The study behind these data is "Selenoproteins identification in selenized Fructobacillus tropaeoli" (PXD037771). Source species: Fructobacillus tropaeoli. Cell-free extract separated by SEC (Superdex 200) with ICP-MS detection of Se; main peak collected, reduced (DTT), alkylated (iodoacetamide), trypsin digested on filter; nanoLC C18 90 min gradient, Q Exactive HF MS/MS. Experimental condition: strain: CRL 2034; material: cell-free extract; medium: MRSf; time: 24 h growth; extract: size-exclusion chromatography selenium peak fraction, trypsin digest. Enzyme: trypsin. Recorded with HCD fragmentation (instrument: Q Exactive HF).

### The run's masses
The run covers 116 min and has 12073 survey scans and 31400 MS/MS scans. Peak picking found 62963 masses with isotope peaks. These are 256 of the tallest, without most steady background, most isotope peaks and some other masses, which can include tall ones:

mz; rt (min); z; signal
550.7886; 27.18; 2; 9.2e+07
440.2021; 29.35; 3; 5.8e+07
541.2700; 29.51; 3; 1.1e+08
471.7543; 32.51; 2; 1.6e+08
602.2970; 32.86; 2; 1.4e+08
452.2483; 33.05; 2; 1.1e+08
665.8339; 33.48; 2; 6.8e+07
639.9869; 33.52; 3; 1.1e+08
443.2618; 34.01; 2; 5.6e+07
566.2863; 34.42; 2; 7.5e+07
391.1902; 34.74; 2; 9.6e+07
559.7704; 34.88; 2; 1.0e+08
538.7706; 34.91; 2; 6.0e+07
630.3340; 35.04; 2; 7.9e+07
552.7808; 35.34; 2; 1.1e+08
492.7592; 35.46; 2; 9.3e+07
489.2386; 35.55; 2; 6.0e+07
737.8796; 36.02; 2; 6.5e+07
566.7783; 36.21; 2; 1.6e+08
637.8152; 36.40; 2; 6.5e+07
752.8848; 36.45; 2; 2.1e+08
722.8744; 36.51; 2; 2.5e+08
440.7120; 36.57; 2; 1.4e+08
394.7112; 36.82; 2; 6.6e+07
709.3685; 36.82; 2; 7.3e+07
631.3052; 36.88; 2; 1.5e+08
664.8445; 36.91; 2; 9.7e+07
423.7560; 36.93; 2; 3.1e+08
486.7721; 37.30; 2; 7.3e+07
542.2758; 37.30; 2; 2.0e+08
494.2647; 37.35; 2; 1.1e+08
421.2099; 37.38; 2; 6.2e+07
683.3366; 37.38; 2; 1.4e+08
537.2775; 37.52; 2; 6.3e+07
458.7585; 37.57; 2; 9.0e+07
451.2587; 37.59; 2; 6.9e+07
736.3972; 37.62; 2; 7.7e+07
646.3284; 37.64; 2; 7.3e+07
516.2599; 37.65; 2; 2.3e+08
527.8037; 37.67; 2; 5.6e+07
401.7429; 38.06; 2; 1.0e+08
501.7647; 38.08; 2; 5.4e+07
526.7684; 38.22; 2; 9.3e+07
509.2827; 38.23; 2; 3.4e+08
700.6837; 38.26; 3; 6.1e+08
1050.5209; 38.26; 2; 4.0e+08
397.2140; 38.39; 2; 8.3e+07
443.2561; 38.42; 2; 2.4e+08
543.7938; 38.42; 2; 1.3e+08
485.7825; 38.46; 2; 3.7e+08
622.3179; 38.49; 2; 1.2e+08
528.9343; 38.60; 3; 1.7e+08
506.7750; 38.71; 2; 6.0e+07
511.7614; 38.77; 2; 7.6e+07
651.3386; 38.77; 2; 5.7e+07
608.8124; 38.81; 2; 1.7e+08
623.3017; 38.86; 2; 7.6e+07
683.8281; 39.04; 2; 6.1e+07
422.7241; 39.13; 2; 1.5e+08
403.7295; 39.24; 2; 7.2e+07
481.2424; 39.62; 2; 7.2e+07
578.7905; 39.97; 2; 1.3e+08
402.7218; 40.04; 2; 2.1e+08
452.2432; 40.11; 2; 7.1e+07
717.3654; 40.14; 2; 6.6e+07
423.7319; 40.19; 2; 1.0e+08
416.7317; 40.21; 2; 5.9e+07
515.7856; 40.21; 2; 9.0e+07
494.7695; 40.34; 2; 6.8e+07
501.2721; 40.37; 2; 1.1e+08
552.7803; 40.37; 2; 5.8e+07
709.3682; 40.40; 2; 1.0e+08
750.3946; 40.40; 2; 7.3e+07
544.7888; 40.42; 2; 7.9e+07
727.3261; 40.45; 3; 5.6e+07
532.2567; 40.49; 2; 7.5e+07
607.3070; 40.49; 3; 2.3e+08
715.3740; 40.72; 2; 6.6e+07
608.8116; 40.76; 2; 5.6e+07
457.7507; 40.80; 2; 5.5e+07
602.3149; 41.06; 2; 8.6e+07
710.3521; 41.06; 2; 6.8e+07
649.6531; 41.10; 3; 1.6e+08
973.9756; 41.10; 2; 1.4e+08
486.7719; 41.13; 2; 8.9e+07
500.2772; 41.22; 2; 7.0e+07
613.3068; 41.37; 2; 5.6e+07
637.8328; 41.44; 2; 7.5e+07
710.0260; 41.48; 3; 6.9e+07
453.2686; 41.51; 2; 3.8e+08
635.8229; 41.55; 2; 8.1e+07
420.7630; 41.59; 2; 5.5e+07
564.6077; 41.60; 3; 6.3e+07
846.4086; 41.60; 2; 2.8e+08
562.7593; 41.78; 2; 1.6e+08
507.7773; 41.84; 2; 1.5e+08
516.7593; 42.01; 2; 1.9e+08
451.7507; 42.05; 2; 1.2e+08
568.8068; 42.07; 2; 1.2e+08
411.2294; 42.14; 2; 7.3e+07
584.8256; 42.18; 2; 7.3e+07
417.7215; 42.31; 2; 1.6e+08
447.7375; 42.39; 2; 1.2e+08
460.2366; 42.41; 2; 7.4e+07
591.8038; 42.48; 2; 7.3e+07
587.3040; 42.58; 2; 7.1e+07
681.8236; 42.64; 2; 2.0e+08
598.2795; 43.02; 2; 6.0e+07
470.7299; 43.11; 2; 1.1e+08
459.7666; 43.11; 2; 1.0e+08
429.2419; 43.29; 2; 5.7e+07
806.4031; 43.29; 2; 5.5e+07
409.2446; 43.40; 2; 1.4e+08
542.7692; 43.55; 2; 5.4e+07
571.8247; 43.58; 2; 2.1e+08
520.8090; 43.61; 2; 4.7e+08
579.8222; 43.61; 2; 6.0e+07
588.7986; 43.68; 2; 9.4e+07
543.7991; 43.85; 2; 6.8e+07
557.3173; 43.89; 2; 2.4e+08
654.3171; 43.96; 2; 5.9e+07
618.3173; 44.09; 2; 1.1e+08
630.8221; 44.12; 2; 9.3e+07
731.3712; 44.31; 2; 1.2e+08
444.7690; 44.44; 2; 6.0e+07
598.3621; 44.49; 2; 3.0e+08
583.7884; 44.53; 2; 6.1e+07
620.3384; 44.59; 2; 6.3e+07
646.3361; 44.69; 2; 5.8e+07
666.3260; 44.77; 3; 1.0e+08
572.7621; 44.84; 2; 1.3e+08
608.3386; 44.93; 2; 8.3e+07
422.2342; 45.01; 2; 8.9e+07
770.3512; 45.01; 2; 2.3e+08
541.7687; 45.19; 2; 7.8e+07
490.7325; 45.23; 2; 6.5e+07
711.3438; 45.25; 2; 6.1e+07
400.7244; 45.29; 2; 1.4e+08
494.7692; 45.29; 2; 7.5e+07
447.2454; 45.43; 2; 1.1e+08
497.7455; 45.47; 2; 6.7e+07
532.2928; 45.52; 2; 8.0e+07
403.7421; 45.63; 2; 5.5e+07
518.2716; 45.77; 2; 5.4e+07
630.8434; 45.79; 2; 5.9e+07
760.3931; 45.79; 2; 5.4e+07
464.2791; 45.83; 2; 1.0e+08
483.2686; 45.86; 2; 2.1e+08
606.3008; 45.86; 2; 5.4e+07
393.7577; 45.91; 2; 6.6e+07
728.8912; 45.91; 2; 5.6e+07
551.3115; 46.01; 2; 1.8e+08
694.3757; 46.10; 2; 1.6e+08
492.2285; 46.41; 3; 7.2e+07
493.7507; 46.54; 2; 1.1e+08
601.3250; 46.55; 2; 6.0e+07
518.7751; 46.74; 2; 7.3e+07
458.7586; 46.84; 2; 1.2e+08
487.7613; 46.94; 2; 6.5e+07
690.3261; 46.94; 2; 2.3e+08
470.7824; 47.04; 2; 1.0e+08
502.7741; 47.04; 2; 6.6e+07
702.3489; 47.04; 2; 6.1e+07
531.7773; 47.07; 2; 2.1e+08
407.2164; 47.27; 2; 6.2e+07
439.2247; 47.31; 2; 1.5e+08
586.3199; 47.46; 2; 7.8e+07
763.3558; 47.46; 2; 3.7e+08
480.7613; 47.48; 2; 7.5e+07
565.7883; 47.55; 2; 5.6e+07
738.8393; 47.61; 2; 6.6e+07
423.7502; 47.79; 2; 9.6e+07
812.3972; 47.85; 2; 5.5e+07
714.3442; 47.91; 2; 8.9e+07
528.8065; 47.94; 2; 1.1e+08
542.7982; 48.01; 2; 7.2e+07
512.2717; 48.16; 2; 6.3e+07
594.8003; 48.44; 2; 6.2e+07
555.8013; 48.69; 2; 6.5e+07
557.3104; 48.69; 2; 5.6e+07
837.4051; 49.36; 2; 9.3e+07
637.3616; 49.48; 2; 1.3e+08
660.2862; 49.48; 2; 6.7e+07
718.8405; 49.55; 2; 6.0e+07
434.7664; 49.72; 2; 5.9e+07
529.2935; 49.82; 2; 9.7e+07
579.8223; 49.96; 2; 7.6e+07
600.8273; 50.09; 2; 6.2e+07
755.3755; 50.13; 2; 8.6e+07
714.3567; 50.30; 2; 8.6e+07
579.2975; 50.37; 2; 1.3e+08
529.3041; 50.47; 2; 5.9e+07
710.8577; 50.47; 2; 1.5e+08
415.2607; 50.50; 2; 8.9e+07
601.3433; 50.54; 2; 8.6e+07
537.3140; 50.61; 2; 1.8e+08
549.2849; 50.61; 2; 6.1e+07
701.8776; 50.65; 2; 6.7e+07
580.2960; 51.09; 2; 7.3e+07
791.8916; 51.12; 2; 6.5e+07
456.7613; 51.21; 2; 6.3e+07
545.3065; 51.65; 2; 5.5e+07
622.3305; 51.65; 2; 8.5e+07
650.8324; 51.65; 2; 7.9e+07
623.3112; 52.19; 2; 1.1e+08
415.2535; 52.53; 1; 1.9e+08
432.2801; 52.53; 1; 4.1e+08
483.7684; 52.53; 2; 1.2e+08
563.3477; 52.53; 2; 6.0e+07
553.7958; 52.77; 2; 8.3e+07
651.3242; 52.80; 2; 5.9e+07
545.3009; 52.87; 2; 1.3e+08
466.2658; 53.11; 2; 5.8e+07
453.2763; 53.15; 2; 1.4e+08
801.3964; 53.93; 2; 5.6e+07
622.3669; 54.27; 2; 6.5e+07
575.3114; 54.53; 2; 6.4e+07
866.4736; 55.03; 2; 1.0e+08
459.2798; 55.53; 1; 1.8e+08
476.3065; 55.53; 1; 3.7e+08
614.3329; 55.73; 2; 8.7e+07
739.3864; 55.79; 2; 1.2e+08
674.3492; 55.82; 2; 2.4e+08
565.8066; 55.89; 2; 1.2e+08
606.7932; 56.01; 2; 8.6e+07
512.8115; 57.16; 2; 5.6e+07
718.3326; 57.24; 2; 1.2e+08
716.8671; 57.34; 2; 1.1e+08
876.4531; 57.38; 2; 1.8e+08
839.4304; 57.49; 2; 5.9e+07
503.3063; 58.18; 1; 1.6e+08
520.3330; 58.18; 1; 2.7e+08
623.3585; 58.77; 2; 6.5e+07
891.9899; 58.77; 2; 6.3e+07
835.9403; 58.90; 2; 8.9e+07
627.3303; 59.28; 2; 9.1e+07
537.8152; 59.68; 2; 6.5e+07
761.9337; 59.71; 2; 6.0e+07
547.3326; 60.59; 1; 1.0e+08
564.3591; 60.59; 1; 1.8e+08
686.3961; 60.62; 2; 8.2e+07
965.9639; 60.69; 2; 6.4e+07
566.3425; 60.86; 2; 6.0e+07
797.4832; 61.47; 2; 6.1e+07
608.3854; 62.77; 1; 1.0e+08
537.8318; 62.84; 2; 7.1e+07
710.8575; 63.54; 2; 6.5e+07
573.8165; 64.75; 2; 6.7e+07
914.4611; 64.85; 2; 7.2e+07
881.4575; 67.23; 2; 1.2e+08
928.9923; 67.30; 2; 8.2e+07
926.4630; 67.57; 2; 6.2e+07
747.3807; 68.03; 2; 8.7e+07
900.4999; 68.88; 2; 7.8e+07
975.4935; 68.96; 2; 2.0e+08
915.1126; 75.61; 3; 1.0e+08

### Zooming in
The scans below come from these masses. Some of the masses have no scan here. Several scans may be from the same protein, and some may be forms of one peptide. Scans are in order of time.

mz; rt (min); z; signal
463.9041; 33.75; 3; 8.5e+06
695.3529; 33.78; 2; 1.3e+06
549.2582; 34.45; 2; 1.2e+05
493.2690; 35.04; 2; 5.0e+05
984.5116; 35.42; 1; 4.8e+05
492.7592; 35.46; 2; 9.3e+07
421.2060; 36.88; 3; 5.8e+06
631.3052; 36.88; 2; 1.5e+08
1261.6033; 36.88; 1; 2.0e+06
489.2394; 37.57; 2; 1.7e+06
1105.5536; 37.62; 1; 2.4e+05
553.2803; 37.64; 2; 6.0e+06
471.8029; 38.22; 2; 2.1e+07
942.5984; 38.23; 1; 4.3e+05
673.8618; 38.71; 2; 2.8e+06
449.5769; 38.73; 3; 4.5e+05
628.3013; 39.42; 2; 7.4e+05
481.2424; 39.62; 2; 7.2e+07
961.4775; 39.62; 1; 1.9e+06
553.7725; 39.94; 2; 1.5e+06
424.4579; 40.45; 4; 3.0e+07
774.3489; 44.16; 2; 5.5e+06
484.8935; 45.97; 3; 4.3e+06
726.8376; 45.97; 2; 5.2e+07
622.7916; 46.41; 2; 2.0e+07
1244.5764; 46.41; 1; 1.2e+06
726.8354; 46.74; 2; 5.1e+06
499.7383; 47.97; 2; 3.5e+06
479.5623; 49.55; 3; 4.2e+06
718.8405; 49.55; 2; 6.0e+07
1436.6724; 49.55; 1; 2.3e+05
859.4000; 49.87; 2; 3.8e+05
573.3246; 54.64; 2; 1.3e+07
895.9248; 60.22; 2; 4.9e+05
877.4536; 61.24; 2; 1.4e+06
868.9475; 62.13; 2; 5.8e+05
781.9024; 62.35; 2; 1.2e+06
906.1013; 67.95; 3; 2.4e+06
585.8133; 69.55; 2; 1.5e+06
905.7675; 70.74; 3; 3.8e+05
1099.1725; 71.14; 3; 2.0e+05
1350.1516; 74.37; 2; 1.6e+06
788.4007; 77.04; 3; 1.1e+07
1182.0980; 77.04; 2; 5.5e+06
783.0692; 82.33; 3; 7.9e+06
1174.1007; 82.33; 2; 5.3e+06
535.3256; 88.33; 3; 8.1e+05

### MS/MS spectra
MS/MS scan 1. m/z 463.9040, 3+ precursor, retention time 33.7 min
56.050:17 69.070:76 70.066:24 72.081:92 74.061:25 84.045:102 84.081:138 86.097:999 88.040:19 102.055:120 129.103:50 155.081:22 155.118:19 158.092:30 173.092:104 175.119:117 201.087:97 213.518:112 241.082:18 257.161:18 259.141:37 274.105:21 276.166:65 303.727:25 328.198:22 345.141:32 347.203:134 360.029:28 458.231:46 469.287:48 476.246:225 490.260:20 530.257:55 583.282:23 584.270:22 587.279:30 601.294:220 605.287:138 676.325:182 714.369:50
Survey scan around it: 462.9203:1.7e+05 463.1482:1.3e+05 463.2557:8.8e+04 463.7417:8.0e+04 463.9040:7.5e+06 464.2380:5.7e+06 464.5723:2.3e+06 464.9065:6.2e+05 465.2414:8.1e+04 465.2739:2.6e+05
Hits:
#1 KQASDAIAEEATR - secure
Protein: Small ribosomal subunit protein uS2 (rpsB, A0A3F3H1K1)
Annotation: immonium T (74.061), immonium E-H2O (84.045), immonium K-NH3 (84.081), immonium L/I (86.097), immonium D (88.040), immonium E (102.055), internal AT-H2O (155.081), y1-NH3 (158.092), internal AT (173.092), y1 (175.119), internal AE (201.087), b2 (257.161), y2-NH3 (259.141), internal ASD (274.105), y2 (276.166), b3 (328.198), internal ASDA (345.141), y3 (347.203), precursor-NH3^3+ (458.231), y4 (476.246), b5 (530.257), b6-H2O (583.282), b6-NH3 (584.270), y5-H2O (587.279), b6 (601.294), y5 (605.287), y6 (676.325)

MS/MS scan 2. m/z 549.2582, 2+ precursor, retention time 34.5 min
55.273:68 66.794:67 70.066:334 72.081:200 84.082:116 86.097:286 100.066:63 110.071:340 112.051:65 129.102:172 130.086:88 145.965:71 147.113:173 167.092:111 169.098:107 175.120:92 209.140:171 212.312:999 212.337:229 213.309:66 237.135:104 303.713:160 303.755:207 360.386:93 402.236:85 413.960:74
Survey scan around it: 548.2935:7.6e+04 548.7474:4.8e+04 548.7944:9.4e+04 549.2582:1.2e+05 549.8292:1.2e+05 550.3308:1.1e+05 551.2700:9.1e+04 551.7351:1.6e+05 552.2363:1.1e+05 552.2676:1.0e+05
Hits:
#1 KVSSSDGMMR - uncertain
Protein: a variant or close relative of diphosphomevalonate decarboxylase (R53137_KAKDMLNK_00171, A0ABM9MML9), if the peptide is right
Annotation: immonium V (72.081), immonium K-NH3 (84.082), y1 (175.120), b4 (402.236)

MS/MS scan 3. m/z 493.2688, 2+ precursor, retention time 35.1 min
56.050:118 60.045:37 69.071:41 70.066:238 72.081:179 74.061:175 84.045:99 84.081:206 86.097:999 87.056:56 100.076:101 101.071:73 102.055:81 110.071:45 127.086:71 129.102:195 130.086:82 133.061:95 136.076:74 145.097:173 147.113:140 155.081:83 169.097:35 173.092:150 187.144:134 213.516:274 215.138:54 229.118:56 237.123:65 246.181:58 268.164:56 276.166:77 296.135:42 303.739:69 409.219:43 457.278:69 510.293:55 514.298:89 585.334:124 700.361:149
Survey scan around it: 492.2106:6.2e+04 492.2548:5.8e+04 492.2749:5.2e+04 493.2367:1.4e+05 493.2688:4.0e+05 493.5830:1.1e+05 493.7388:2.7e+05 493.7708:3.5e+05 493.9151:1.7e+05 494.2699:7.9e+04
Hits:
#1 ATIDAGPNVK - secure
Protein: diphosphomevalonate decarboxylase (R53137_KAKDMLNK_00171, A0ABM9MML9)
Annotation: immonium P (70.066), immonium V (72.081), immonium T (74.061), immonium K-NH3 (84.081), immonium L/I (86.097), immonium N (87.056), y1-H2O (129.102), y1-NH3 (130.086), a2 (145.097), y1 (147.113), b2-H2O (155.081), b2 (173.092), internal TI-CO (187.144), internal TI (215.138), internal ID (229.118), y2 (246.181), b3-H2O (268.164), y4 (457.278), y5 (514.298), y6 (585.334), y7 (700.361)

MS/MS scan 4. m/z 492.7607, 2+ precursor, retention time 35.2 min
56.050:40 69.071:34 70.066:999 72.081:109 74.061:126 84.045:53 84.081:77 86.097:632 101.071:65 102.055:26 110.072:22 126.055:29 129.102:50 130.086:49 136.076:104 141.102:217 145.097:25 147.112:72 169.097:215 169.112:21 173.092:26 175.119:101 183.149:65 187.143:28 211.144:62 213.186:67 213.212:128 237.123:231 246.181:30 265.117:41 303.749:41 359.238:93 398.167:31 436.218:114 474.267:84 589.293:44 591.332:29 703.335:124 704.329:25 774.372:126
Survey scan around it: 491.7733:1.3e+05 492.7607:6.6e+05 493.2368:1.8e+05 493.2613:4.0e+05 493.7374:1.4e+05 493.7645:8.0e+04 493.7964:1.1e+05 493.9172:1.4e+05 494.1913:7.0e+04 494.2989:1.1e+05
Hits:
#1 IPANDDAIR - secure
Protein: Small ribosomal subunit protein uS2 (rpsB, A0A3F3H1K1)
Annotation: immonium P (70.066), immonium L/I (86.097), internal PA-CO (141.102), internal PA (169.097), y1 (175.119), a2 (183.149), b2 (211.144), y3 (359.238), internal PAND (398.167), y8^2+ (436.218), y4 (474.267), y5 (589.293), y6 (703.335), y7 (774.372)

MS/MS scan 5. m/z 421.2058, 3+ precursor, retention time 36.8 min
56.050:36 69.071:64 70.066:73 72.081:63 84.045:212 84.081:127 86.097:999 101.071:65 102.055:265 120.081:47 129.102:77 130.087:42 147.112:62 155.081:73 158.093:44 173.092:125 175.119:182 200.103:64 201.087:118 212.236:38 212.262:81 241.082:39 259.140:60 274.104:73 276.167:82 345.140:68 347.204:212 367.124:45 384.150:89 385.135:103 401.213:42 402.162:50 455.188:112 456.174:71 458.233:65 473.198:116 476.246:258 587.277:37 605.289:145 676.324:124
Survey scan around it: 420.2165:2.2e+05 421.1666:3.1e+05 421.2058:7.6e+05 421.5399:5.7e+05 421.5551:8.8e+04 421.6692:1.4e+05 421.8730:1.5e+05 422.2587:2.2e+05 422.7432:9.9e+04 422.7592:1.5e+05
Compared with scan 1, the neutral mass is about 128.09 Da lighter. Recurring here: scan 1's y1, y2, y3, y4, y5 and y6. Moved by the same mass: that scan's b3 to 200.103 (b2 here), b5 to 402.162 (b4 here), b6 to 473.198 (b5 here).
Hits:
#1 QASDAIAEEATR - secure
Protein: Small ribosomal subunit protein uS2 (rpsB, A0A3F3H1K1)
Annotation: immonium E-H2O (84.045), immonium L/I (86.097), a1 (101.071), immonium E (102.055), internal AT-H2O (155.081), y1-NH3 (158.093), internal AT (173.092), y1 (175.119), b2 (200.103), internal AE (201.087), a3 (259.140), internal ASD (274.104), y2 (276.167), internal ASDA (345.140), y3 (347.204), b4-H2O (384.150), b4-NH3 (385.135), b4 (402.162), b5-H2O (455.188), b5-NH3 (456.174), y4-H2O (458.233), b5 (473.198), y4 (476.246), y5-H2O (587.277), y5 (605.289), y6 (676.324)

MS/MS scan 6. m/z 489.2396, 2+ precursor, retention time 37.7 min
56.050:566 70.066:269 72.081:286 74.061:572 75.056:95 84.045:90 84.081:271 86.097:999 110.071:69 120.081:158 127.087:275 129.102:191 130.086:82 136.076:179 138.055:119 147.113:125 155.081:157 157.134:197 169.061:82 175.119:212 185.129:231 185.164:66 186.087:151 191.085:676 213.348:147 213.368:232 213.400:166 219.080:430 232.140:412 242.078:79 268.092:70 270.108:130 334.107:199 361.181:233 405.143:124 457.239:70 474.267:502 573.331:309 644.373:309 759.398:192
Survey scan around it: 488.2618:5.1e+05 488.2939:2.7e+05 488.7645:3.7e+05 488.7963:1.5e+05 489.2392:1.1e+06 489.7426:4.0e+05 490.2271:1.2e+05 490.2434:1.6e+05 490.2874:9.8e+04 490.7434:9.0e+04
Hits:
#1 M(+15.99)ADAVIEGR - secure
Protein: Small ribosomal subunit protein uS2 (rpsB, A0A3F3H1K1)
Annotation: immonium V (72.081), immonium E-H2O (84.045), immonium L/I (86.097), b2-CH4SO (155.081), y1 (175.119), a2 (191.085), b2 (219.080), y2 (232.140), b3-CH4SO (270.108), b3 (334.107), y3 (361.181), b4 (405.143), y4-NH3 (457.239), y4 (474.267), y5 (573.331), y6 (644.373), y7 (759.398)

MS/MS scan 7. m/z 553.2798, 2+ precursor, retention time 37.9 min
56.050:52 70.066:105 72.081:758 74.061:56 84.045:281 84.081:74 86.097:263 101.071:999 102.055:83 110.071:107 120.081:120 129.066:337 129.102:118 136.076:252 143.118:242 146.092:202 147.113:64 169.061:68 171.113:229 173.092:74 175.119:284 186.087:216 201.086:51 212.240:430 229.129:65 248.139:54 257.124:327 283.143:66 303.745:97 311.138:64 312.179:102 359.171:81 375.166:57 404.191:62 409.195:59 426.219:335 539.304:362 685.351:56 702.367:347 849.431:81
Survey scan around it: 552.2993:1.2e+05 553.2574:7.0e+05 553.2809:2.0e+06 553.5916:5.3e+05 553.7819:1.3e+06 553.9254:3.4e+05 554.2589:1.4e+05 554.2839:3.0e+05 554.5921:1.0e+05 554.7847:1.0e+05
Hits:
#1 AGQFYINHR - secure
Protein: Small ribosomal subunit protein uS2 (rpsB, A0A3F3H1K1)
Annotation: immonium Q-NH3 (84.045), immonium L/I (86.097), a2 (101.071), immonium H (110.071), immonium F (120.081), b2 (129.066), immonium Y (136.076), y1 (175.119), internal GQ (186.087), a3 (229.129), b3 (257.124), internal FY-CO (283.143), internal FY (311.138), y2 (312.179), b4 (404.191), y3-NH3 (409.195), y3 (426.219), y4 (539.304), y5 (702.367), y6 (849.431)

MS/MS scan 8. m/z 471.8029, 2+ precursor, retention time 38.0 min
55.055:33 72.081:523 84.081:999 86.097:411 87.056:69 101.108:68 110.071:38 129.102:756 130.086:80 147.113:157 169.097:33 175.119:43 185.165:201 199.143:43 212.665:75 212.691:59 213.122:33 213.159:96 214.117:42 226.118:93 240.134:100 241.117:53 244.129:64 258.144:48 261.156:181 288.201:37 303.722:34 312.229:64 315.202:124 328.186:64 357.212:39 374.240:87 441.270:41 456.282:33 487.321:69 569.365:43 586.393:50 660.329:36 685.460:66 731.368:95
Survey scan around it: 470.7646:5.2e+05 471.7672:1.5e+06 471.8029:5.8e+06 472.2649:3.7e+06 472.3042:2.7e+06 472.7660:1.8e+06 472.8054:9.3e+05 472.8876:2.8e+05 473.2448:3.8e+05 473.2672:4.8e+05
Hits:
#1 KEVVLLNK - secure
Protein: Small ribosomal subunit protein uS2 (rpsB, A0A3F3H1K1)
Annotation: immonium V (72.081), immonium K-NH3 (84.081), immonium L/I (86.097), immonium N (87.056), a1 (101.108), y1-H2O (129.102), y1-NH3 (130.086), y1 (147.113), b2-H2O (240.134), b2-NH3 (241.117), y2-NH3 (244.129), b2 (258.144), y2 (261.156), internal VVL (312.229), internal EVV (328.186), b3 (357.212), y3 (374.240), internal EVVL (441.270), b4 (456.282), y4 (487.321), b5 (569.365), y5 (586.393), y6 (685.460)

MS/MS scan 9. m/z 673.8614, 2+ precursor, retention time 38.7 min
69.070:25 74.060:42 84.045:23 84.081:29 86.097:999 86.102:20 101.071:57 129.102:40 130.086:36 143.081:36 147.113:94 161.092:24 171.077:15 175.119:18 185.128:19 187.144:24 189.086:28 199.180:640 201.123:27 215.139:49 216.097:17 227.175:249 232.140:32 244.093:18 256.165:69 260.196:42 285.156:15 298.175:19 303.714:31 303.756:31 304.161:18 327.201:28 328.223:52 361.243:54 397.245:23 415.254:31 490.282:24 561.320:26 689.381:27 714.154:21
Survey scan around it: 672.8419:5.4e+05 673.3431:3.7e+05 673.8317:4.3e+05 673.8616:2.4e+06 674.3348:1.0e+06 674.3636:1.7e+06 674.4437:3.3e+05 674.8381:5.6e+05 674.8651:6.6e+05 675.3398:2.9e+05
Hits:
#1 IITSQDQAETIK - secure
Protein: diphosphomevalonate decarboxylase (R53137_KAKDMLNK_00171, A0ABM9MML9)
Annotation: immonium T (74.060), immonium E-H2O (84.045), immonium K-NH3 (84.081), immonium L/I (86.097), immonium Q (101.071), y1-H2O (129.102), y1-NH3 (130.086), y1 (147.113), internal TS-CO (161.092), internal TS-H2O (171.077), internal IT-CO (187.144), internal TS (189.086), a2 (199.180), internal IT (215.139), internal SQ (216.097), b2 (227.175), internal QD (244.093), y2 (260.196), b3 (328.223), y3 (361.243), b4-H2O (397.245), b4 (415.254), y4 (490.282), y5 (561.320), y6 (689.381)

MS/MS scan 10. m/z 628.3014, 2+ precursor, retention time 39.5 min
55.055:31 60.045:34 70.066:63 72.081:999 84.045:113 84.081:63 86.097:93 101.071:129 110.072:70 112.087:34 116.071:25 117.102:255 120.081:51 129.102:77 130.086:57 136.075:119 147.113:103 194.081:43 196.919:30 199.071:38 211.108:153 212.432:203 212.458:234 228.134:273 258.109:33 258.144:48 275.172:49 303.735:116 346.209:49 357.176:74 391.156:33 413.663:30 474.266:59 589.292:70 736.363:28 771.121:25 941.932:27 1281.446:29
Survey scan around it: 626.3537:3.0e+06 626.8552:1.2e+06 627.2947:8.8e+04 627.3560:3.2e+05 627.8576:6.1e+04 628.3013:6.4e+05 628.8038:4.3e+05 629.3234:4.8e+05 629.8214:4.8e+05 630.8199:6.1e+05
Hits:
#1 LNYYPDGSAQK - probable
Protein: Histidinol-phosphate aminotransferase (hisC, A0ABN9YHN8)
Annotation: immonium S (60.045), immonium P (70.066), immonium Q-NH3 (84.045), immonium K-NH3 (84.081), immonium L/I (86.097), immonium Q (101.071), y1-H2O (129.102), y1-NH3 (130.086), immonium Y (136.075), y1 (147.113), b2-NH3 (211.108), b2 (228.134), y2-NH3 (258.144), y2 (275.172), y3 (346.209)

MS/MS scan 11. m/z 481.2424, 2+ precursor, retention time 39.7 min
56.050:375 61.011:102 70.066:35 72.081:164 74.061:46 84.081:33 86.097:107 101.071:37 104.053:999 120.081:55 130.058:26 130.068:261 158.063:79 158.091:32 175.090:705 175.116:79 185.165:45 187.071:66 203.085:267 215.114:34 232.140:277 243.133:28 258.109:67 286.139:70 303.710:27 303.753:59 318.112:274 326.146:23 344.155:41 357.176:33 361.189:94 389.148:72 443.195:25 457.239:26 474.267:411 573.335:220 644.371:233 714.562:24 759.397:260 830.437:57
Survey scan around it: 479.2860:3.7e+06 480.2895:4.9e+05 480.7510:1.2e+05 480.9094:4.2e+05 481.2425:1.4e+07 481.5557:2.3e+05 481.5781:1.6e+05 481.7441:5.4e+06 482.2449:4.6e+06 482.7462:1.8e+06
Compared with scan 6, the neutral mass is about 15.99 Da lighter. Shared peaks include scan 6's y2, y4, y5, y6 and y7. Shifted by that mass: that scan's b2 to 203.085, b3 to 318.112, b4 to 389.148.
Hits:
#1 MADAVIEGR - secure
Protein: Small ribosomal subunit protein uS2 (rpsB, A0A3F3H1K1)
Annotation: immonium V (72.081), immonium L/I (86.097), immonium M (104.053), y1-NH3 (158.091), a2 (175.090), internal AD (187.071), b2 (203.085), y2-NH3 (215.114), y2 (232.140), internal IE (243.133), internal ADA (258.109), internal DAV (286.139), b3 (318.112), y3-NH3 (344.155), internal ADAV (357.176), b4 (389.148), y4-NH3 (457.239), y4 (474.267), y5 (573.335), y6 (644.371), y7 (759.397), y8 (830.437)

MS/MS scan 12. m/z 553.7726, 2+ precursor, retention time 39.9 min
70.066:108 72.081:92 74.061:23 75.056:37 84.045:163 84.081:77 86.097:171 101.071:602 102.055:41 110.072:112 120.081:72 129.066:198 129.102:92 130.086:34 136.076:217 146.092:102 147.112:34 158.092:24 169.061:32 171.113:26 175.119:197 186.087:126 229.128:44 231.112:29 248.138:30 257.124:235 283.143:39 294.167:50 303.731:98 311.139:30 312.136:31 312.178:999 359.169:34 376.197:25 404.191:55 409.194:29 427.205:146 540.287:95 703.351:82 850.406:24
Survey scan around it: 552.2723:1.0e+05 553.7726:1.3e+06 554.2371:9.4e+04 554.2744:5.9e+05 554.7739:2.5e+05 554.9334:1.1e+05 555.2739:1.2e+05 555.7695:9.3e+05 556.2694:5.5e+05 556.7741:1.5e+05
Relative to scan 7, this peptide measures about 0.99 Da heavier. Shared peaks include that scan's b2, b3, b4, y1 and y2. Shifted by that mass: scan 7's y3 to 427.205, y4 to 540.287, y5 to 703.351.
Hits:
#1 AGQFYIN(+0.98)HR - secure
Protein: Small ribosomal subunit protein uS2 (rpsB, A0A3F3H1K1)
Annotation: immonium Q-NH3 (84.045), immonium L/I (86.097), a2 (101.071), immonium H (110.072), immonium F (120.081), b2 (129.066), immonium Y (136.076), y1-NH3 (158.092), y1 (175.119), internal GQ (186.087), a3 (229.128), b3 (257.124), internal FY-CO (283.143), y2-H2O (294.167), internal FY (311.139), y2 (312.178), a4 (376.197), b4 (404.191), y3-H2O (409.194), y3 (427.205), y4 (540.287), y5 (703.351)

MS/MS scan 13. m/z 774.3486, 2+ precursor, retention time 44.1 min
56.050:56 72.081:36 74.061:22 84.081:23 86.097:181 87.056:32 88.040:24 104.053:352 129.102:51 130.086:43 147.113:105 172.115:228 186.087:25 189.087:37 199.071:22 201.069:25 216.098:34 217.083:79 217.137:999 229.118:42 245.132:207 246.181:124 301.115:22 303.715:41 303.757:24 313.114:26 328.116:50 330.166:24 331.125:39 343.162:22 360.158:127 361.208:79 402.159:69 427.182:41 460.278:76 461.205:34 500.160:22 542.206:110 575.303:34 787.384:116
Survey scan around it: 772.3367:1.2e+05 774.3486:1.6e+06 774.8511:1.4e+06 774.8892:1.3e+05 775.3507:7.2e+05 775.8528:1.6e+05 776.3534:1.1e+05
Hits:
#1 MIDTNADPDDVDVK - secure
Protein: Small ribosomal subunit protein uS2 (rpsB, A0A3F3H1K1)
Annotation: immonium V (72.081), immonium T (74.061), immonium K-NH3 (84.081), immonium L/I (86.097), immonium N (87.056), immonium D (88.040), immonium M (104.053), y1-H2O (129.102), y1-NH3 (130.086), y1 (147.113), internal NA (186.087), internal DT-CO (189.087), internal DT-H2O (199.071), internal TN (216.098), internal DT (217.083), a2 (217.137), internal ID (229.118), b2 (245.132), y2 (246.181), internal NAD (301.115), internal DTN-H2O (313.114), internal DPD (328.116), internal IDT (330.166), internal DTN (331.125), b3 (360.158), y3 (361.208), internal DTNA (402.159), internal PDDV (427.182), y4 (460.278), b4 (461.205), internal PDDVD (542.206), y5 (575.303), y7 (787.384)

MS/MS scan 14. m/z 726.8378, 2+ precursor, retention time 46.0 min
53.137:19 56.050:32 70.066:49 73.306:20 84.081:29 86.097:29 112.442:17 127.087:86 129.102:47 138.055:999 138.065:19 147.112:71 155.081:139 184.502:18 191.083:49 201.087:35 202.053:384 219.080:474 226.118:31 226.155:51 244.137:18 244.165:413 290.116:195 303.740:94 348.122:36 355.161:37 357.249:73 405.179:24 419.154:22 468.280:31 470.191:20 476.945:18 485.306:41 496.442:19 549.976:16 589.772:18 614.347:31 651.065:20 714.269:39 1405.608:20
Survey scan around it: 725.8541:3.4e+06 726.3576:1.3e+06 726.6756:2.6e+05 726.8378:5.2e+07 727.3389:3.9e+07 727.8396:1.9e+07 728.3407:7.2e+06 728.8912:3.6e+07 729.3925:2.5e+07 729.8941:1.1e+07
Hits:
#1 AM(+15.99)AEDGTFEQLPK - secure
Protein: Small ribosomal subunit protein uS2 (rpsB, A0A3F3H1K1)
Annotation: immonium P (70.066), immonium K-NH3 (84.081), immonium L/I (86.097), y1-H2O (129.102), y1 (147.112), b2-CH4SO (155.081), a2 (191.083), b2 (219.080), b3-CH4SO (226.118), y2-H2O (226.155), y2 (244.165), b3 (290.116), internal M(+15.99)AE (348.122), b4-CH4SO (355.161), y3 (357.249), internal FEQ (405.179), b4 (419.154), y4-NH3 (468.280), b5-CH4SO (470.191), y4 (485.306), y5 (614.347)

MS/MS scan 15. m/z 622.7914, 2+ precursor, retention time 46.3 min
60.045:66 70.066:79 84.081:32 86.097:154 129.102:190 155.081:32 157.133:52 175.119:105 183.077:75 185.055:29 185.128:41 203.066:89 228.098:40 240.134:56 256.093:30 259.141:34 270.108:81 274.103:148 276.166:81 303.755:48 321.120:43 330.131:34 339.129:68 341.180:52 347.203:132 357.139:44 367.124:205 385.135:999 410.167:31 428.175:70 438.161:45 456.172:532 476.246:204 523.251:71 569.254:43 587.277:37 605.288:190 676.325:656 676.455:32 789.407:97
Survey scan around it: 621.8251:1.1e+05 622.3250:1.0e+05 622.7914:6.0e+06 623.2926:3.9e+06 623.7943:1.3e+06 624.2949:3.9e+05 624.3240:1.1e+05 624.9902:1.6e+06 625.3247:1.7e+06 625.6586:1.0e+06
Against scan 5, the neutral mass is about 17.03 Da lighter. The peaks in common include that scan's y1, y2, y3, y4, y5 and y6. Shifted by that mass: scan 5's b2 to 183.077, b4 to 385.135, b5 to 456.172.
Hits:
#1 (-17.03)-QASDAIAEEATR - secure
Protein: Small ribosomal subunit protein uS2 (rpsB, A0A3F3H1K1)
Annotation: immonium S (60.045), immonium L/I (86.097), a2 (155.081), internal AI-CO (157.133), y1 (175.119), b2 (183.077), internal SD-H2O (185.055), internal AI (185.128), internal SD (203.066), internal ASD-H2O (256.093), y2-NH3 (259.141), b3 (270.108), internal ASD (274.103), y2 (276.166), internal AEE (330.131), y3 (347.203), a4 (357.139), b4-H2O (367.124), b4 (385.135), a5 (428.175), b5-H2O (438.161), b5 (456.172), y4 (476.246), b6 (569.254), y5-H2O (587.277), y5 (605.288), y6 (676.325), y7 (789.407)

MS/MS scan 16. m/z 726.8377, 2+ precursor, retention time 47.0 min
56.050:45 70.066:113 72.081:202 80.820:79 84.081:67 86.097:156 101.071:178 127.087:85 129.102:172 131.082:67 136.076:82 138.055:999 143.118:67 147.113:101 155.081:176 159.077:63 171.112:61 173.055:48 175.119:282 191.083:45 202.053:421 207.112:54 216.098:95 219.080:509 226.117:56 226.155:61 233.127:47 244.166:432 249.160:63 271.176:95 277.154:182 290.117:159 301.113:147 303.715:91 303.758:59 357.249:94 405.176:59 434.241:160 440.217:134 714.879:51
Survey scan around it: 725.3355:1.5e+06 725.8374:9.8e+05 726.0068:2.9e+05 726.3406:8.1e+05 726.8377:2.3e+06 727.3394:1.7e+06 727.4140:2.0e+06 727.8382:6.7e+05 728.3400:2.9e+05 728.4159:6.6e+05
Same precursor as scan 14. Shared peaks include scan 14's b2, b3, y1, y2 and y3.
Hits:
#1 AM(+15.99)AEDGTFEQLPK - probable
Protein: Small ribosomal subunit protein uS2 (rpsB, A0A3F3H1K1)
Annotation: immonium P (70.066), immonium K-NH3 (84.081), immonium L/I (86.097), immonium Q (101.071), y1-H2O (129.102), y1 (147.113), b2-CH4SO (155.081), a2 (191.083), b2 (219.080), b3-CH4SO (226.117), y2-H2O (226.155), y2 (244.166), b3 (290.117), y3 (357.249), internal FEQ (405.176)

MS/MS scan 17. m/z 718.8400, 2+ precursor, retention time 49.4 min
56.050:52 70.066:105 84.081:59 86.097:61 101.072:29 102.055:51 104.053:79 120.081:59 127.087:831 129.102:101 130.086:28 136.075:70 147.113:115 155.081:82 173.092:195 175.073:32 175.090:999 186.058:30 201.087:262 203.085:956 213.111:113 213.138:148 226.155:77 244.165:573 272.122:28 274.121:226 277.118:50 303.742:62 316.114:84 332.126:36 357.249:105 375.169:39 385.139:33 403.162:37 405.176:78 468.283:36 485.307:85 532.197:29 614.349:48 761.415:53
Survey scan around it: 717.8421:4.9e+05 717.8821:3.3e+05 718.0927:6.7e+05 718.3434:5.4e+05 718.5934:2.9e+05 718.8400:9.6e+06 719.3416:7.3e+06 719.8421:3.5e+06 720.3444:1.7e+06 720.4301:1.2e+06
Against scan 16, this peptide measures about 16.00 Da lighter. The peaks in common include scan 16's y1, y2 and y3. Moved by the same mass: scan 16's b2 to 203.085, b3 to 274.121.
Hits:
#1 AMAEDGTFEQLPK - secure
Protein: Small ribosomal subunit protein uS2 (rpsB, A0A3F3H1K1)
Annotation: immonium P (70.066), immonium K-NH3 (84.081), immonium L/I (86.097), immonium Q (101.072), immonium E (102.055), immonium M (104.053), immonium F (120.081), y1-H2O (129.102), y1-NH3 (130.086), y1 (147.113), internal AE-CO (173.092), a2 (175.090), internal AE (201.087), b2 (203.085), y2-H2O (226.155), y2 (244.165), b3 (274.121), internal FE (277.118), internal AED (316.114), internal MAE (332.126), y3 (357.249), a4 (375.169), b4 (403.162), internal FEQ (405.176), y4-NH3 (468.283), y4 (485.307), y5 (614.349), y6 (761.415)

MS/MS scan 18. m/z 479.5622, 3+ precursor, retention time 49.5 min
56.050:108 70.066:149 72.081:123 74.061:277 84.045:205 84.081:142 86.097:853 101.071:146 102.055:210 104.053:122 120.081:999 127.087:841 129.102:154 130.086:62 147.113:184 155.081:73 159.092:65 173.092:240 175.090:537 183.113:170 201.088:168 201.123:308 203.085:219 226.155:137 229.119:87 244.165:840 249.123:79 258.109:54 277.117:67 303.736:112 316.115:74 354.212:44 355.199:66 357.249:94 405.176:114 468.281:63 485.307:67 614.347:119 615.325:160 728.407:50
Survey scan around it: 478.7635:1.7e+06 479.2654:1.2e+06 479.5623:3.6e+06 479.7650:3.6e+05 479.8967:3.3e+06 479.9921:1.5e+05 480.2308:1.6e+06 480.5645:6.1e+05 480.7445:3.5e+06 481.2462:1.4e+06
The same neutral mass as scan 17, in a different charge state and at about the same time. Shared peaks include scan 17's b2, y1, y2, y3, y4 and y5.
Hits:
#1 AMAEDGTFEQLPK - secure
Protein: Small ribosomal subunit protein uS2 (rpsB, A0A3F3H1K1)
Annotation: immonium P (70.066), y1^2+ (74.061), immonium E-H2O (84.045), immonium K-NH3 (84.081), immonium L/I (86.097), immonium Q (101.071), immonium E (102.055), immonium M (104.053), immonium F (120.081), y1-H2O (129.102), y1-NH3 (130.086), y1 (147.113), internal AE-CO (173.092), a2 (175.090), internal AE (201.088), b2 (203.085), y2-H2O (226.155), y2 (244.165), internal TF (249.123), internal EQ (258.109), internal FE (277.117), internal AED (316.115), y3 (357.249), internal FEQ (405.176), y4-NH3 (468.281), y4 (485.307), y5 (614.347)

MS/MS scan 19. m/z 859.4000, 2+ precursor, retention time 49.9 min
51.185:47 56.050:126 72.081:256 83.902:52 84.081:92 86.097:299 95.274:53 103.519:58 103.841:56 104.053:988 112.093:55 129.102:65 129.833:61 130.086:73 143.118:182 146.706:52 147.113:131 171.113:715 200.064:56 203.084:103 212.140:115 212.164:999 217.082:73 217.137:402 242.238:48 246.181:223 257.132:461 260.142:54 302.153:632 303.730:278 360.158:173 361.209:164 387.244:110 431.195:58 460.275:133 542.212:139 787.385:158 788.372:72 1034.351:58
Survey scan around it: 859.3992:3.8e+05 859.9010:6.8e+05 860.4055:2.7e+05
Compared with scan 13, this peptide measures about 170.10 Da heavier. The peaks in common include that scan's y1, y2, y3, y4 and y7.
Hits:
#1 VAMIDTNADPDDVDVK - probable
Protein: Small ribosomal subunit protein uS2 (rpsB, A0A3F3H1K1)
Annotation: immonium V (72.081), immonium K-NH3 (84.081), immonium L/I (86.097), immonium M (104.053), y1-H2O (129.102), y1-NH3 (130.086), a2 (143.118), y1 (147.113), b2 (171.113), internal AM (203.084), internal DT (217.082), y2 (246.181), b3 (302.153), internal MID (360.158), y3 (361.209), internal AMID (431.195), y4 (460.275), internal PDDVD (542.212), y7 (787.385)

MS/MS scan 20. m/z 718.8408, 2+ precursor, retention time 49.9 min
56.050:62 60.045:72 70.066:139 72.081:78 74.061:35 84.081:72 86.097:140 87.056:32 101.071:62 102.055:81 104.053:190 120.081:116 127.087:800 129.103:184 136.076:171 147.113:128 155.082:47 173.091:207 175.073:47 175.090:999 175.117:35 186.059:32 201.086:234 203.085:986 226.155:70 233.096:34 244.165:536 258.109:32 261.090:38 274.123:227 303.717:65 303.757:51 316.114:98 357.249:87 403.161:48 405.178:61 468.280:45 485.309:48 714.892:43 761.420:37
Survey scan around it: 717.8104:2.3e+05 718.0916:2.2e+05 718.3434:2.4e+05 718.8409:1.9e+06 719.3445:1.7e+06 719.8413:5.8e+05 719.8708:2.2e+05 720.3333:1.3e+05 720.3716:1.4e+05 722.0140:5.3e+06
Same precursor as scan 17 and at about the same time. The peaks in common include scan 17's b2, b3, b4, y1, y2, y3, y4 and y6.
Hits:
#1 AMAEDGTFEQLPK - secure
Protein: Small ribosomal subunit protein uS2 (rpsB, A0A3F3H1K1)
Annotation: immonium P (70.066), immonium T (74.061), immonium K-NH3 (84.081), immonium L/I (86.097), immonium Q (101.071), immonium E (102.055), immonium M (104.053), immonium F (120.081), y1-H2O (129.103), y1 (147.113), internal AE-CO (173.091), a2 (175.090), internal AE (201.086), b2 (203.085), y2-H2O (226.155), y2 (244.165), internal EQ (258.109), b3 (274.123), internal AED (316.114), y3 (357.249), b4 (403.161), internal FEQ (405.178), y4-NH3 (468.280), y4 (485.309), y6 (761.420)

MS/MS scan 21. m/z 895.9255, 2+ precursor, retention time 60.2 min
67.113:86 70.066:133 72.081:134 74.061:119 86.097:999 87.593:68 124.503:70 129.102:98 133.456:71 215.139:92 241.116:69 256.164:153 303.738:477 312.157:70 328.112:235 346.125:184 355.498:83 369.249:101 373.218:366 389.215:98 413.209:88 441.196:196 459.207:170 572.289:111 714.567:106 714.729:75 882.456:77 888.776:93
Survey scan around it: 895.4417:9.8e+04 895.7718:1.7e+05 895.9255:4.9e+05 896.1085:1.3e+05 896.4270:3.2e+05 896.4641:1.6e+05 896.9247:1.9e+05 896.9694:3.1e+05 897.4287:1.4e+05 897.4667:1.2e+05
Hits:
#1 EDTLLINNMMQDPTR - probable
Protein: diphosphomevalonate decarboxylase (R53137_KAKDMLNK_00171, A0ABM9MML9)
Annotation: immonium P (70.066), immonium T (74.061), immonium L/I (86.097), internal TL (215.139), b3-H2O (328.112), b3 (346.125), y3 (373.218), b4-H2O (441.196), b4 (459.207), b5 (572.289)

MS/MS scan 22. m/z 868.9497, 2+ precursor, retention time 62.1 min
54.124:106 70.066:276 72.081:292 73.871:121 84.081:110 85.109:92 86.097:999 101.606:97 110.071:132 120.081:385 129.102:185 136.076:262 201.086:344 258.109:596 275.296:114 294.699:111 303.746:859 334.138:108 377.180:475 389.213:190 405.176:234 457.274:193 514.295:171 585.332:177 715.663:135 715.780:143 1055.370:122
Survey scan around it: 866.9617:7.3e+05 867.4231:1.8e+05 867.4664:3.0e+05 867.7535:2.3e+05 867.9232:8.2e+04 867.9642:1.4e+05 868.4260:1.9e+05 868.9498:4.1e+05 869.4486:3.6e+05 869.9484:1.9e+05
Relative to scan 3, the neutral mass is about 751.36 Da heavier. The peaks in common include scan 3's y4, y5 and y6.
Hits:
#1 AEGFLAYATIDAGPNVK - probable
Protein: diphosphomevalonate decarboxylase (R53137_KAKDMLNK_00171, A0ABM9MML9)
Annotation: immonium P (70.066), immonium V (72.081), immonium K-NH3 (84.081), immonium L/I (86.097), immonium F (120.081), y1-H2O (129.102), immonium Y (136.076), b2 (201.086), b3 (258.109), internal EGF (334.138), a4 (377.180), internal GFLA (389.213), b4 (405.176), y4 (457.274), y5 (514.295), y6 (585.332)

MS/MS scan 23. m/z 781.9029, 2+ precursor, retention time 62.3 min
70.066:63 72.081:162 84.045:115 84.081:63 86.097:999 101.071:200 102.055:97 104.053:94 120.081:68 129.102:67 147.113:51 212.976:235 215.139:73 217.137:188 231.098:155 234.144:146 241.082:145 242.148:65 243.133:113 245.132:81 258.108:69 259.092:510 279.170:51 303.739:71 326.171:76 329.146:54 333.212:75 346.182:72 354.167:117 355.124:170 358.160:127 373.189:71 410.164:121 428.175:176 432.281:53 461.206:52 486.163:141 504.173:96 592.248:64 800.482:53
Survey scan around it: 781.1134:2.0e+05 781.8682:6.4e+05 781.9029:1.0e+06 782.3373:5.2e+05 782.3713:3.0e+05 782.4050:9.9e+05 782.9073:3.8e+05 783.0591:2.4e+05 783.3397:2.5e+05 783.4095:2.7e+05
Hits:
#1 EEIEDFGPLTVVSK - probable
Protein: diphosphomevalonate decarboxylase (R53137_KAKDMLNK_00171, A0ABM9MML9)
Annotation: immonium P (70.066), immonium V (72.081), immonium E-H2O (84.045), immonium K-NH3 (84.081), immonium L/I (86.097), a1 (102.055), immonium F (120.081), y1-H2O (129.102), y1 (147.113), internal LT (215.139), a2 (231.098), y2 (234.144), b2-H2O (241.082), internal EI (243.133), b2 (259.092), y3 (333.212), b3-H2O (354.167), internal IED (358.160), y4 (432.281), y8 (800.482)
Probable co-eluting peptide: MLQEAVDALMDNGR/2 at m/z 781.87, with b2 (245.132), y3 (346.182), b3 (373.189), y4 (461.206), y5 (592.248)

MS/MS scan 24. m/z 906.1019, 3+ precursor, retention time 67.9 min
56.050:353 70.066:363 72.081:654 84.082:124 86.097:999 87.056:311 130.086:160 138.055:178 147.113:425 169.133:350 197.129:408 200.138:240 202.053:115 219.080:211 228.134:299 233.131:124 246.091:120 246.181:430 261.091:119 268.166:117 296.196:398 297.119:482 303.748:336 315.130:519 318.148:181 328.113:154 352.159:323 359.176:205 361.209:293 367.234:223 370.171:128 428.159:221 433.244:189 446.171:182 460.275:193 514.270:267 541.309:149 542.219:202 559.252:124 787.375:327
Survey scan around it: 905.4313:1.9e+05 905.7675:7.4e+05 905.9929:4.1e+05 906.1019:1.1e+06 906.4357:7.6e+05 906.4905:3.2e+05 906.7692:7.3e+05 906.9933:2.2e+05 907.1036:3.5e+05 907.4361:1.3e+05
Hits:
#1 EANMLNIPVVAM(+15.99)IDTNADPDDVDVK at M+1 - probable
Protein: Small ribosomal subunit protein uS2 (rpsB, A0A3F3H1K1)
Annotation: immonium P (70.066), immonium V (72.081), immonium K-NH3 (84.082), immonium L/I (86.097), immonium N (87.056), y1-NH3 (130.086), y1 (147.113), internal PV-CO (169.133), internal PV (197.129), internal LN-CO (200.138), internal AM(+15.99) (219.080), internal LN (228.134), internal NM (246.091), y2 (246.181), internal PVV (296.196), b3-H2O (297.119), b3 (315.130), internal VAM(+15.99) (318.148), internal DPD (328.113), internal NML (359.176), y3 (361.209), internal PVVA (367.234), b4-H2O (428.159), b4 (446.171), y4 (460.275), internal PVVAM(+15.99) (514.270), b5 (559.252), y7 (787.375)

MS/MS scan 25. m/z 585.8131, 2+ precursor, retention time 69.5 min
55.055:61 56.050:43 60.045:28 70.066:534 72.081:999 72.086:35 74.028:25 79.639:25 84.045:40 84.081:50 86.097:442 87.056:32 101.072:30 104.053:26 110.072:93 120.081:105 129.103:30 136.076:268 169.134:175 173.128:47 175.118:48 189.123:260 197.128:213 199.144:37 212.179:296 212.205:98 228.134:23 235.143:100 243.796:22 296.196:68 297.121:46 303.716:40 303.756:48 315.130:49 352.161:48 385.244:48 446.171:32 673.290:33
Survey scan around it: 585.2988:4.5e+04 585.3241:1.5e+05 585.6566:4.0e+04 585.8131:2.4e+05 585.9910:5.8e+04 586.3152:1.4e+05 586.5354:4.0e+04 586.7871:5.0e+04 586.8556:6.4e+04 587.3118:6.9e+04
Hits:
#1 EANMLNIPVVA - favoured
Protein: Small ribosomal subunit protein uS2 (rpsB, A0A3F3H1K1), if the peptide is right
Annotation: immonium P (70.066), immonium V (72.081), immonium E-H2O (84.045), immonium L/I (86.097), immonium N (87.056), immonium M (104.053), internal PV-CO (169.134), y2 (189.123), internal PV (197.128), internal VV (199.144), internal LN (228.134), internal PVV (296.196), b3-H2O (297.121), b3 (315.130), y4 (385.244), b4 (446.171)

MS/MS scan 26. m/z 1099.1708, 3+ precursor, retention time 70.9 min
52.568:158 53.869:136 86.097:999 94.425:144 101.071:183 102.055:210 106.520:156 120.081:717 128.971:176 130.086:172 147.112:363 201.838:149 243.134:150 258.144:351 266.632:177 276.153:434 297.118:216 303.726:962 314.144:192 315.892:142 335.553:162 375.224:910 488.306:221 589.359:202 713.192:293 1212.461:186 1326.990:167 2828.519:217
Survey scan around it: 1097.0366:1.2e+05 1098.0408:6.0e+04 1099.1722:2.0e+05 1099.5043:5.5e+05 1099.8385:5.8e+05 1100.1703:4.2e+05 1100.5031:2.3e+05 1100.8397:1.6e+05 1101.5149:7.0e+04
Hits:
#1 QGQDNAAEDAFIEGDENTESIEEITTIVEK - uncertain
Protein: Small ribosomal subunit protein uS2 (rpsB, A0A3F3H1K1), if the peptide is right
Annotation: immonium L/I (86.097), a1 (101.071), immonium E (102.055), immonium F (120.081), y1-NH3 (130.086), y1 (147.112), internal IE (243.134), y2-H2O (258.144), y2 (276.153), b3-NH3 (297.118), b3 (314.144), y3 (375.224), y4 (488.306), y5 (589.359)

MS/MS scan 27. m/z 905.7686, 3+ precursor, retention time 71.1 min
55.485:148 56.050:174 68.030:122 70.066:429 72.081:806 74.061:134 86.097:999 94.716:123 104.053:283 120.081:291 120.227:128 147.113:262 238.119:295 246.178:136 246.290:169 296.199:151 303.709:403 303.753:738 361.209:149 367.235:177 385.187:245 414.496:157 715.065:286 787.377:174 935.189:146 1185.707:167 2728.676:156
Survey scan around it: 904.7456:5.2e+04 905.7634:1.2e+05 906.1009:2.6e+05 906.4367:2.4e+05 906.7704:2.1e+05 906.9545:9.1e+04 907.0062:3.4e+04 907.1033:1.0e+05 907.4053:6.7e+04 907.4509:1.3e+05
Hits:
#1 EANM(+15.99)LNIPVVAMIDTNADPDDVDVK - uncertain
#2 EANMLNIPVVAM(+15.99)IDTNADPDDVDVK - outside chance
Protein: Small ribosomal subunit protein uS2 (rpsB, A0A3F3H1K1), if the peptide is right
Annotation (first sequence): immonium P (70.066), immonium V (72.081), y1^2+ (74.061), immonium L/I (86.097), immonium M (104.053), y1 (147.113), y2 (246.178), internal PVV (296.199), y3 (361.209), internal PVVA (367.235), y7-H2O^2+ (385.187), y7 (787.377)

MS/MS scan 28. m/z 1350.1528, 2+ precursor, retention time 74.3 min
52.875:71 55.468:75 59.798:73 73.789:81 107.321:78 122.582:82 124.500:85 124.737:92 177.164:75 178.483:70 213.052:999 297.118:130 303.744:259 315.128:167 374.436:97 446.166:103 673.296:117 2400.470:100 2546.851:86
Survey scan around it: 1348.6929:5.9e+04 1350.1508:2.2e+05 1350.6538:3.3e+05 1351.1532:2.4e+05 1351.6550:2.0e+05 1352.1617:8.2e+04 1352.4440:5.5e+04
Hits:
#1 EANMLNIPVVAMIDTNADPDDVDVK - uncertain
Protein: Small ribosomal subunit protein uS2 (rpsB, A0A3F3H1K1), if the peptide is right
Annotation: b3-H2O (297.118), b3 (315.128), b4 (446.166), b6 (673.296)

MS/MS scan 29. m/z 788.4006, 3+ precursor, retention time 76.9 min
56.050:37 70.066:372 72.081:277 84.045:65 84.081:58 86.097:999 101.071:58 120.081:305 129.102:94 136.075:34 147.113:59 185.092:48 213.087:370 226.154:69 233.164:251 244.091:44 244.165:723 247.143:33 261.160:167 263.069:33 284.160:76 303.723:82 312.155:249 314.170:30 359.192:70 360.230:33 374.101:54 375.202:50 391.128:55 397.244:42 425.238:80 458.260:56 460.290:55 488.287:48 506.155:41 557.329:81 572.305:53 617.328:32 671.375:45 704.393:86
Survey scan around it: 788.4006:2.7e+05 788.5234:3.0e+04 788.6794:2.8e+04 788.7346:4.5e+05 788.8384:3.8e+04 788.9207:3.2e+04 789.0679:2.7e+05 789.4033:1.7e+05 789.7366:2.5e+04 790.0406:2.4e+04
Hits:
#1 FLGGIEDM(+15.99)QDLPDVLFVVDPK - secure
Protein: Small ribosomal subunit protein uS2 (rpsB, A0A3F3H1K1)
Annotation: immonium P (70.066), immonium V (72.081), immonium E-H2O (84.045), immonium K-NH3 (84.081), immonium L/I (86.097), immonium Q (101.071), immonium F (120.081), y1-H2O (129.102), y1 (147.113), internal PD-CO (185.092), internal PD (213.087), y2-H2O (226.154), a2 (233.164), internal QD (244.091), y2 (244.165), internal FV (247.143), b2 (261.160), internal DM(+15.99) (263.069), internal PDV (312.155), internal VVD (314.170), y3 (359.192), internal VLF (360.230), b4 (375.202), internal DM(+15.99)Q (391.128), internal LPDV (425.238), y4 (458.260), a5 (460.290), b5 (488.287), internal DM(+15.99)QD (506.155), y5 (557.329), internal PDVLF (572.305), b6 (617.328), internal PDVLFV (671.375), y6 (704.393)

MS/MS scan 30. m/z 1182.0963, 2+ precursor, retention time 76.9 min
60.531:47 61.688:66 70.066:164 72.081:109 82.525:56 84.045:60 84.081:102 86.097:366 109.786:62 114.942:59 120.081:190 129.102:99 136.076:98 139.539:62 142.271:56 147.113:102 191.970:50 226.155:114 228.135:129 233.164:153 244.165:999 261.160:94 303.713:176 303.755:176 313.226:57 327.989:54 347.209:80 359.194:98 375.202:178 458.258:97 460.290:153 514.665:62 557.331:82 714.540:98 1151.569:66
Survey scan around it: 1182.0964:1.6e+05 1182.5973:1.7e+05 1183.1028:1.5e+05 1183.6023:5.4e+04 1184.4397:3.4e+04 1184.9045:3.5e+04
Same neutral mass as scan 29, at another charge and at about the same time. Shared peaks include scan 29's b2, b4, y1, y2, y3, y4 and y5.
Hits:
#1 FLGGIEDM(+15.99)QDLPDVLFVVDPK - probable
Protein: Small ribosomal subunit protein uS2 (rpsB, A0A3F3H1K1)
Annotation: immonium P (70.066), immonium V (72.081), immonium E-H2O (84.045), immonium K-NH3 (84.081), immonium L/I (86.097), immonium F (120.081), y1-H2O (129.102), y1 (147.113), y2-H2O (226.155), internal LGG (228.135), a2 (233.164), y2 (244.165), b2 (261.160), a4 (347.209), y3 (359.194), b4 (375.202), y4 (458.258), y5 (557.331)

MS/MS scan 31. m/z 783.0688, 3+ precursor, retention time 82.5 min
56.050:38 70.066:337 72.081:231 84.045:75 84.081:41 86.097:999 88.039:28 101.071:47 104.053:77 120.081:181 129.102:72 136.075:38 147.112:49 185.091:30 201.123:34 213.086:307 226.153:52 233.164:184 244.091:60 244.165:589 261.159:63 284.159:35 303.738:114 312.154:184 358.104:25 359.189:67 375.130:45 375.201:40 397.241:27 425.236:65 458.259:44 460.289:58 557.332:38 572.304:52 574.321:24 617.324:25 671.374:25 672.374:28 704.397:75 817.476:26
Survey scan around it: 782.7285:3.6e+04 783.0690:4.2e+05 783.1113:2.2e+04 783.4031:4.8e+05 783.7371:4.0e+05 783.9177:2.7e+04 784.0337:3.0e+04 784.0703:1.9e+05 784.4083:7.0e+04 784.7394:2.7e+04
Against scan 30, the neutral mass is about 15.99 Da lighter. Shared peaks include that scan's b2, b4, y1, y2, y3, y4 and y5.
Hits:
#1 FLGGIEDMQDLPDVLFVVDPK - secure
Protein: Small ribosomal subunit protein uS2 (rpsB, A0A3F3H1K1)
Annotation: immonium P (70.066), immonium V (72.081), immonium E-H2O (84.045), immonium K-NH3 (84.081), immonium L/I (86.097), immonium D (88.039), immonium Q (101.071), immonium M (104.053), immonium F (120.081), y1-H2O (129.102), y1 (147.112), internal PD-CO (185.091), internal PD (213.086), y2-H2O (226.153), a2 (233.164), internal QD (244.091), y2 (244.165), b2 (261.159), internal PDV (312.154), y3 (359.189), internal DMQ (375.130), b4 (375.201), internal LPDV (425.236), y4 (458.259), y5 (557.332), internal PDVLF (572.304), b6 (617.324), internal PDVLFV (671.374), y6 (704.397), y7 (817.476)

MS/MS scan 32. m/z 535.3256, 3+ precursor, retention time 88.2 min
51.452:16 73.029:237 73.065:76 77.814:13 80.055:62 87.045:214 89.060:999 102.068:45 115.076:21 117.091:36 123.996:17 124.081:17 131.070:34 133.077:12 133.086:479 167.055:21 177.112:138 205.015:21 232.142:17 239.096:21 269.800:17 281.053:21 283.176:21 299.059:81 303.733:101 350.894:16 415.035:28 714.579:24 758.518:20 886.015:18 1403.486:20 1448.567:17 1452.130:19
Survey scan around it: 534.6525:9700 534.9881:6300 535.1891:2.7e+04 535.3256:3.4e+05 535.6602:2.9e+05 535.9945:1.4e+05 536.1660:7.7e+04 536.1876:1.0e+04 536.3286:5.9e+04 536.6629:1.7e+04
Hits: no reliable match

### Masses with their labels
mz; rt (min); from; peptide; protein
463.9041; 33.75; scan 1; KQASDAIAEEATR; rpsB
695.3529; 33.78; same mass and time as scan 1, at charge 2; KQASDAIAEEATR; rpsB
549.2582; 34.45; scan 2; KVSSSDGMMR (uncertain); a variant or close relative of diphosphomevalonate decarboxylase (A0ABM9MML9), if the peptide is right
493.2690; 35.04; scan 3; ATIDAGPNVK; diphosphomevalonate decarboxylase (A0ABM9MML9)
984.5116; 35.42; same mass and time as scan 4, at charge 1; IPANDDAIR; rpsB
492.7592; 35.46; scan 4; IPANDDAIR; rpsB
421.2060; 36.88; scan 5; QASDAIAEEATR; rpsB
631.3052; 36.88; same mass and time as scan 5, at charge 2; QASDAIAEEATR; rpsB
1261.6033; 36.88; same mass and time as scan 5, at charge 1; QASDAIAEEATR; rpsB
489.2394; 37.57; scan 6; M(+15.99)ADAVIEGR; rpsB
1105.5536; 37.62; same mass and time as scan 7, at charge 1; AGQFYINHR; rpsB
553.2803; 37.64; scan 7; AGQFYINHR; rpsB
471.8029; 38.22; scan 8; KEVVLLNK; rpsB
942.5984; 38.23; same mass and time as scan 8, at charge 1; KEVVLLNK; rpsB
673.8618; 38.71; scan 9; IITSQDQAETIK; diphosphomevalonate decarboxylase (A0ABM9MML9)
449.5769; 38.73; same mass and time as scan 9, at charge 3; IITSQDQAETIK; diphosphomevalonate decarboxylase (A0ABM9MML9)
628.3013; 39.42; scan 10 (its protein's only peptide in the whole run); LNYYPDGSAQK; hisC (rests on one peptide)
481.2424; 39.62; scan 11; MADAVIEGR; rpsB
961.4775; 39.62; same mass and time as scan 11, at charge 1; MADAVIEGR; rpsB
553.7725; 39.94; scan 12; AGQFYIN(+0.98)HR; rpsB
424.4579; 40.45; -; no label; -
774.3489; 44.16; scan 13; MIDTNADPDDVDVK; rpsB
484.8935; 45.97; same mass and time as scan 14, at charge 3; AM(+15.99)AEDGTFEQLPK; rpsB
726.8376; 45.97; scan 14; AM(+15.99)AEDGTFEQLPK; rpsB
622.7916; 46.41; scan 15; (-17.03)-QASDAIAEEATR; rpsB
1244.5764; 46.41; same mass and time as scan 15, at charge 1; (-17.03)-QASDAIAEEATR; rpsB
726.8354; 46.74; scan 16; AM(+15.99)AEDGTFEQLPK; rpsB
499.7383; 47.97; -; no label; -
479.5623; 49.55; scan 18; AMAEDGTFEQLPK; rpsB
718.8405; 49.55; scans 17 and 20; AMAEDGTFEQLPK; rpsB
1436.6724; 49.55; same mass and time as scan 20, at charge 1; AMAEDGTFEQLPK; rpsB
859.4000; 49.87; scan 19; VAMIDTNADPDDVDVK; rpsB
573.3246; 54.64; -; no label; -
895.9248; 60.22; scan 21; EDTLLINNMMQDPTR; diphosphomevalonate decarboxylase (A0ABM9MML9)
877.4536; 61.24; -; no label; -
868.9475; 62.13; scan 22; AEGFLAYATIDAGPNVK; diphosphomevalonate decarboxylase (A0ABM9MML9)
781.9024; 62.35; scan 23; EEIEDFGPLTVVSK; diphosphomevalonate decarboxylase (A0ABM9MML9)
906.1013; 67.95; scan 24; EANMLNIPVVAM(+15.99)IDTNADPDDVDVK at M+1; rpsB
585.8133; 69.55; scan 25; EANMLNIPVVA (uncertain); rpsB, if the peptide is right
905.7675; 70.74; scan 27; EANM(+15.99)LNIPVVAMIDTNADPDDVDVK (only a guess); rpsB, if the peptide is right
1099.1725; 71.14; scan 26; QGQDNAAEDAFIEGDENTESIEEITTIVEK (uncertain); rpsB, if the peptide is right
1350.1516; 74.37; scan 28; EANMLNIPVVAMIDTNADPDDVDVK (uncertain); rpsB, if the peptide is right
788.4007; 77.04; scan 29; FLGGIEDM(+15.99)QDLPDVLFVVDPK; rpsB
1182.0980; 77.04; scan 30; FLGGIEDM(+15.99)QDLPDVLFVVDPK; rpsB
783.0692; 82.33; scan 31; FLGGIEDMQDLPDVLFVVDPK; rpsB
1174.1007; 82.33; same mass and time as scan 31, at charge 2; FLGGIEDMQDLPDVLFVVDPK; rpsB
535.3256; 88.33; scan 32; no label; -

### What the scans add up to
- Scans 1, 4, 5, 6, 7, 8, 11, 12, 13, 14, 15, 16, 17, 18, 19, 20, 24, 29, 30 and 31: 11 peptides of Small ribosomal subunit protein uS2 (rpsB, A0A3F3H1K1). These scans cover residues 74-95, 119-139, 147-167, 175-208 and 217-225 of its 257 residues. Scans 25, 26, 27 and 28 may belong here too.
- Scans 3, 9, 21, 22 and 23: 5 peptides of diphosphomevalonate decarboxylase (R53137_KAKDMLNK_00171, A0ABM9MML9). These scans cover residues 53-67, 77-90 and 266-294 of its 319 residues. Scan 2 may belong here too.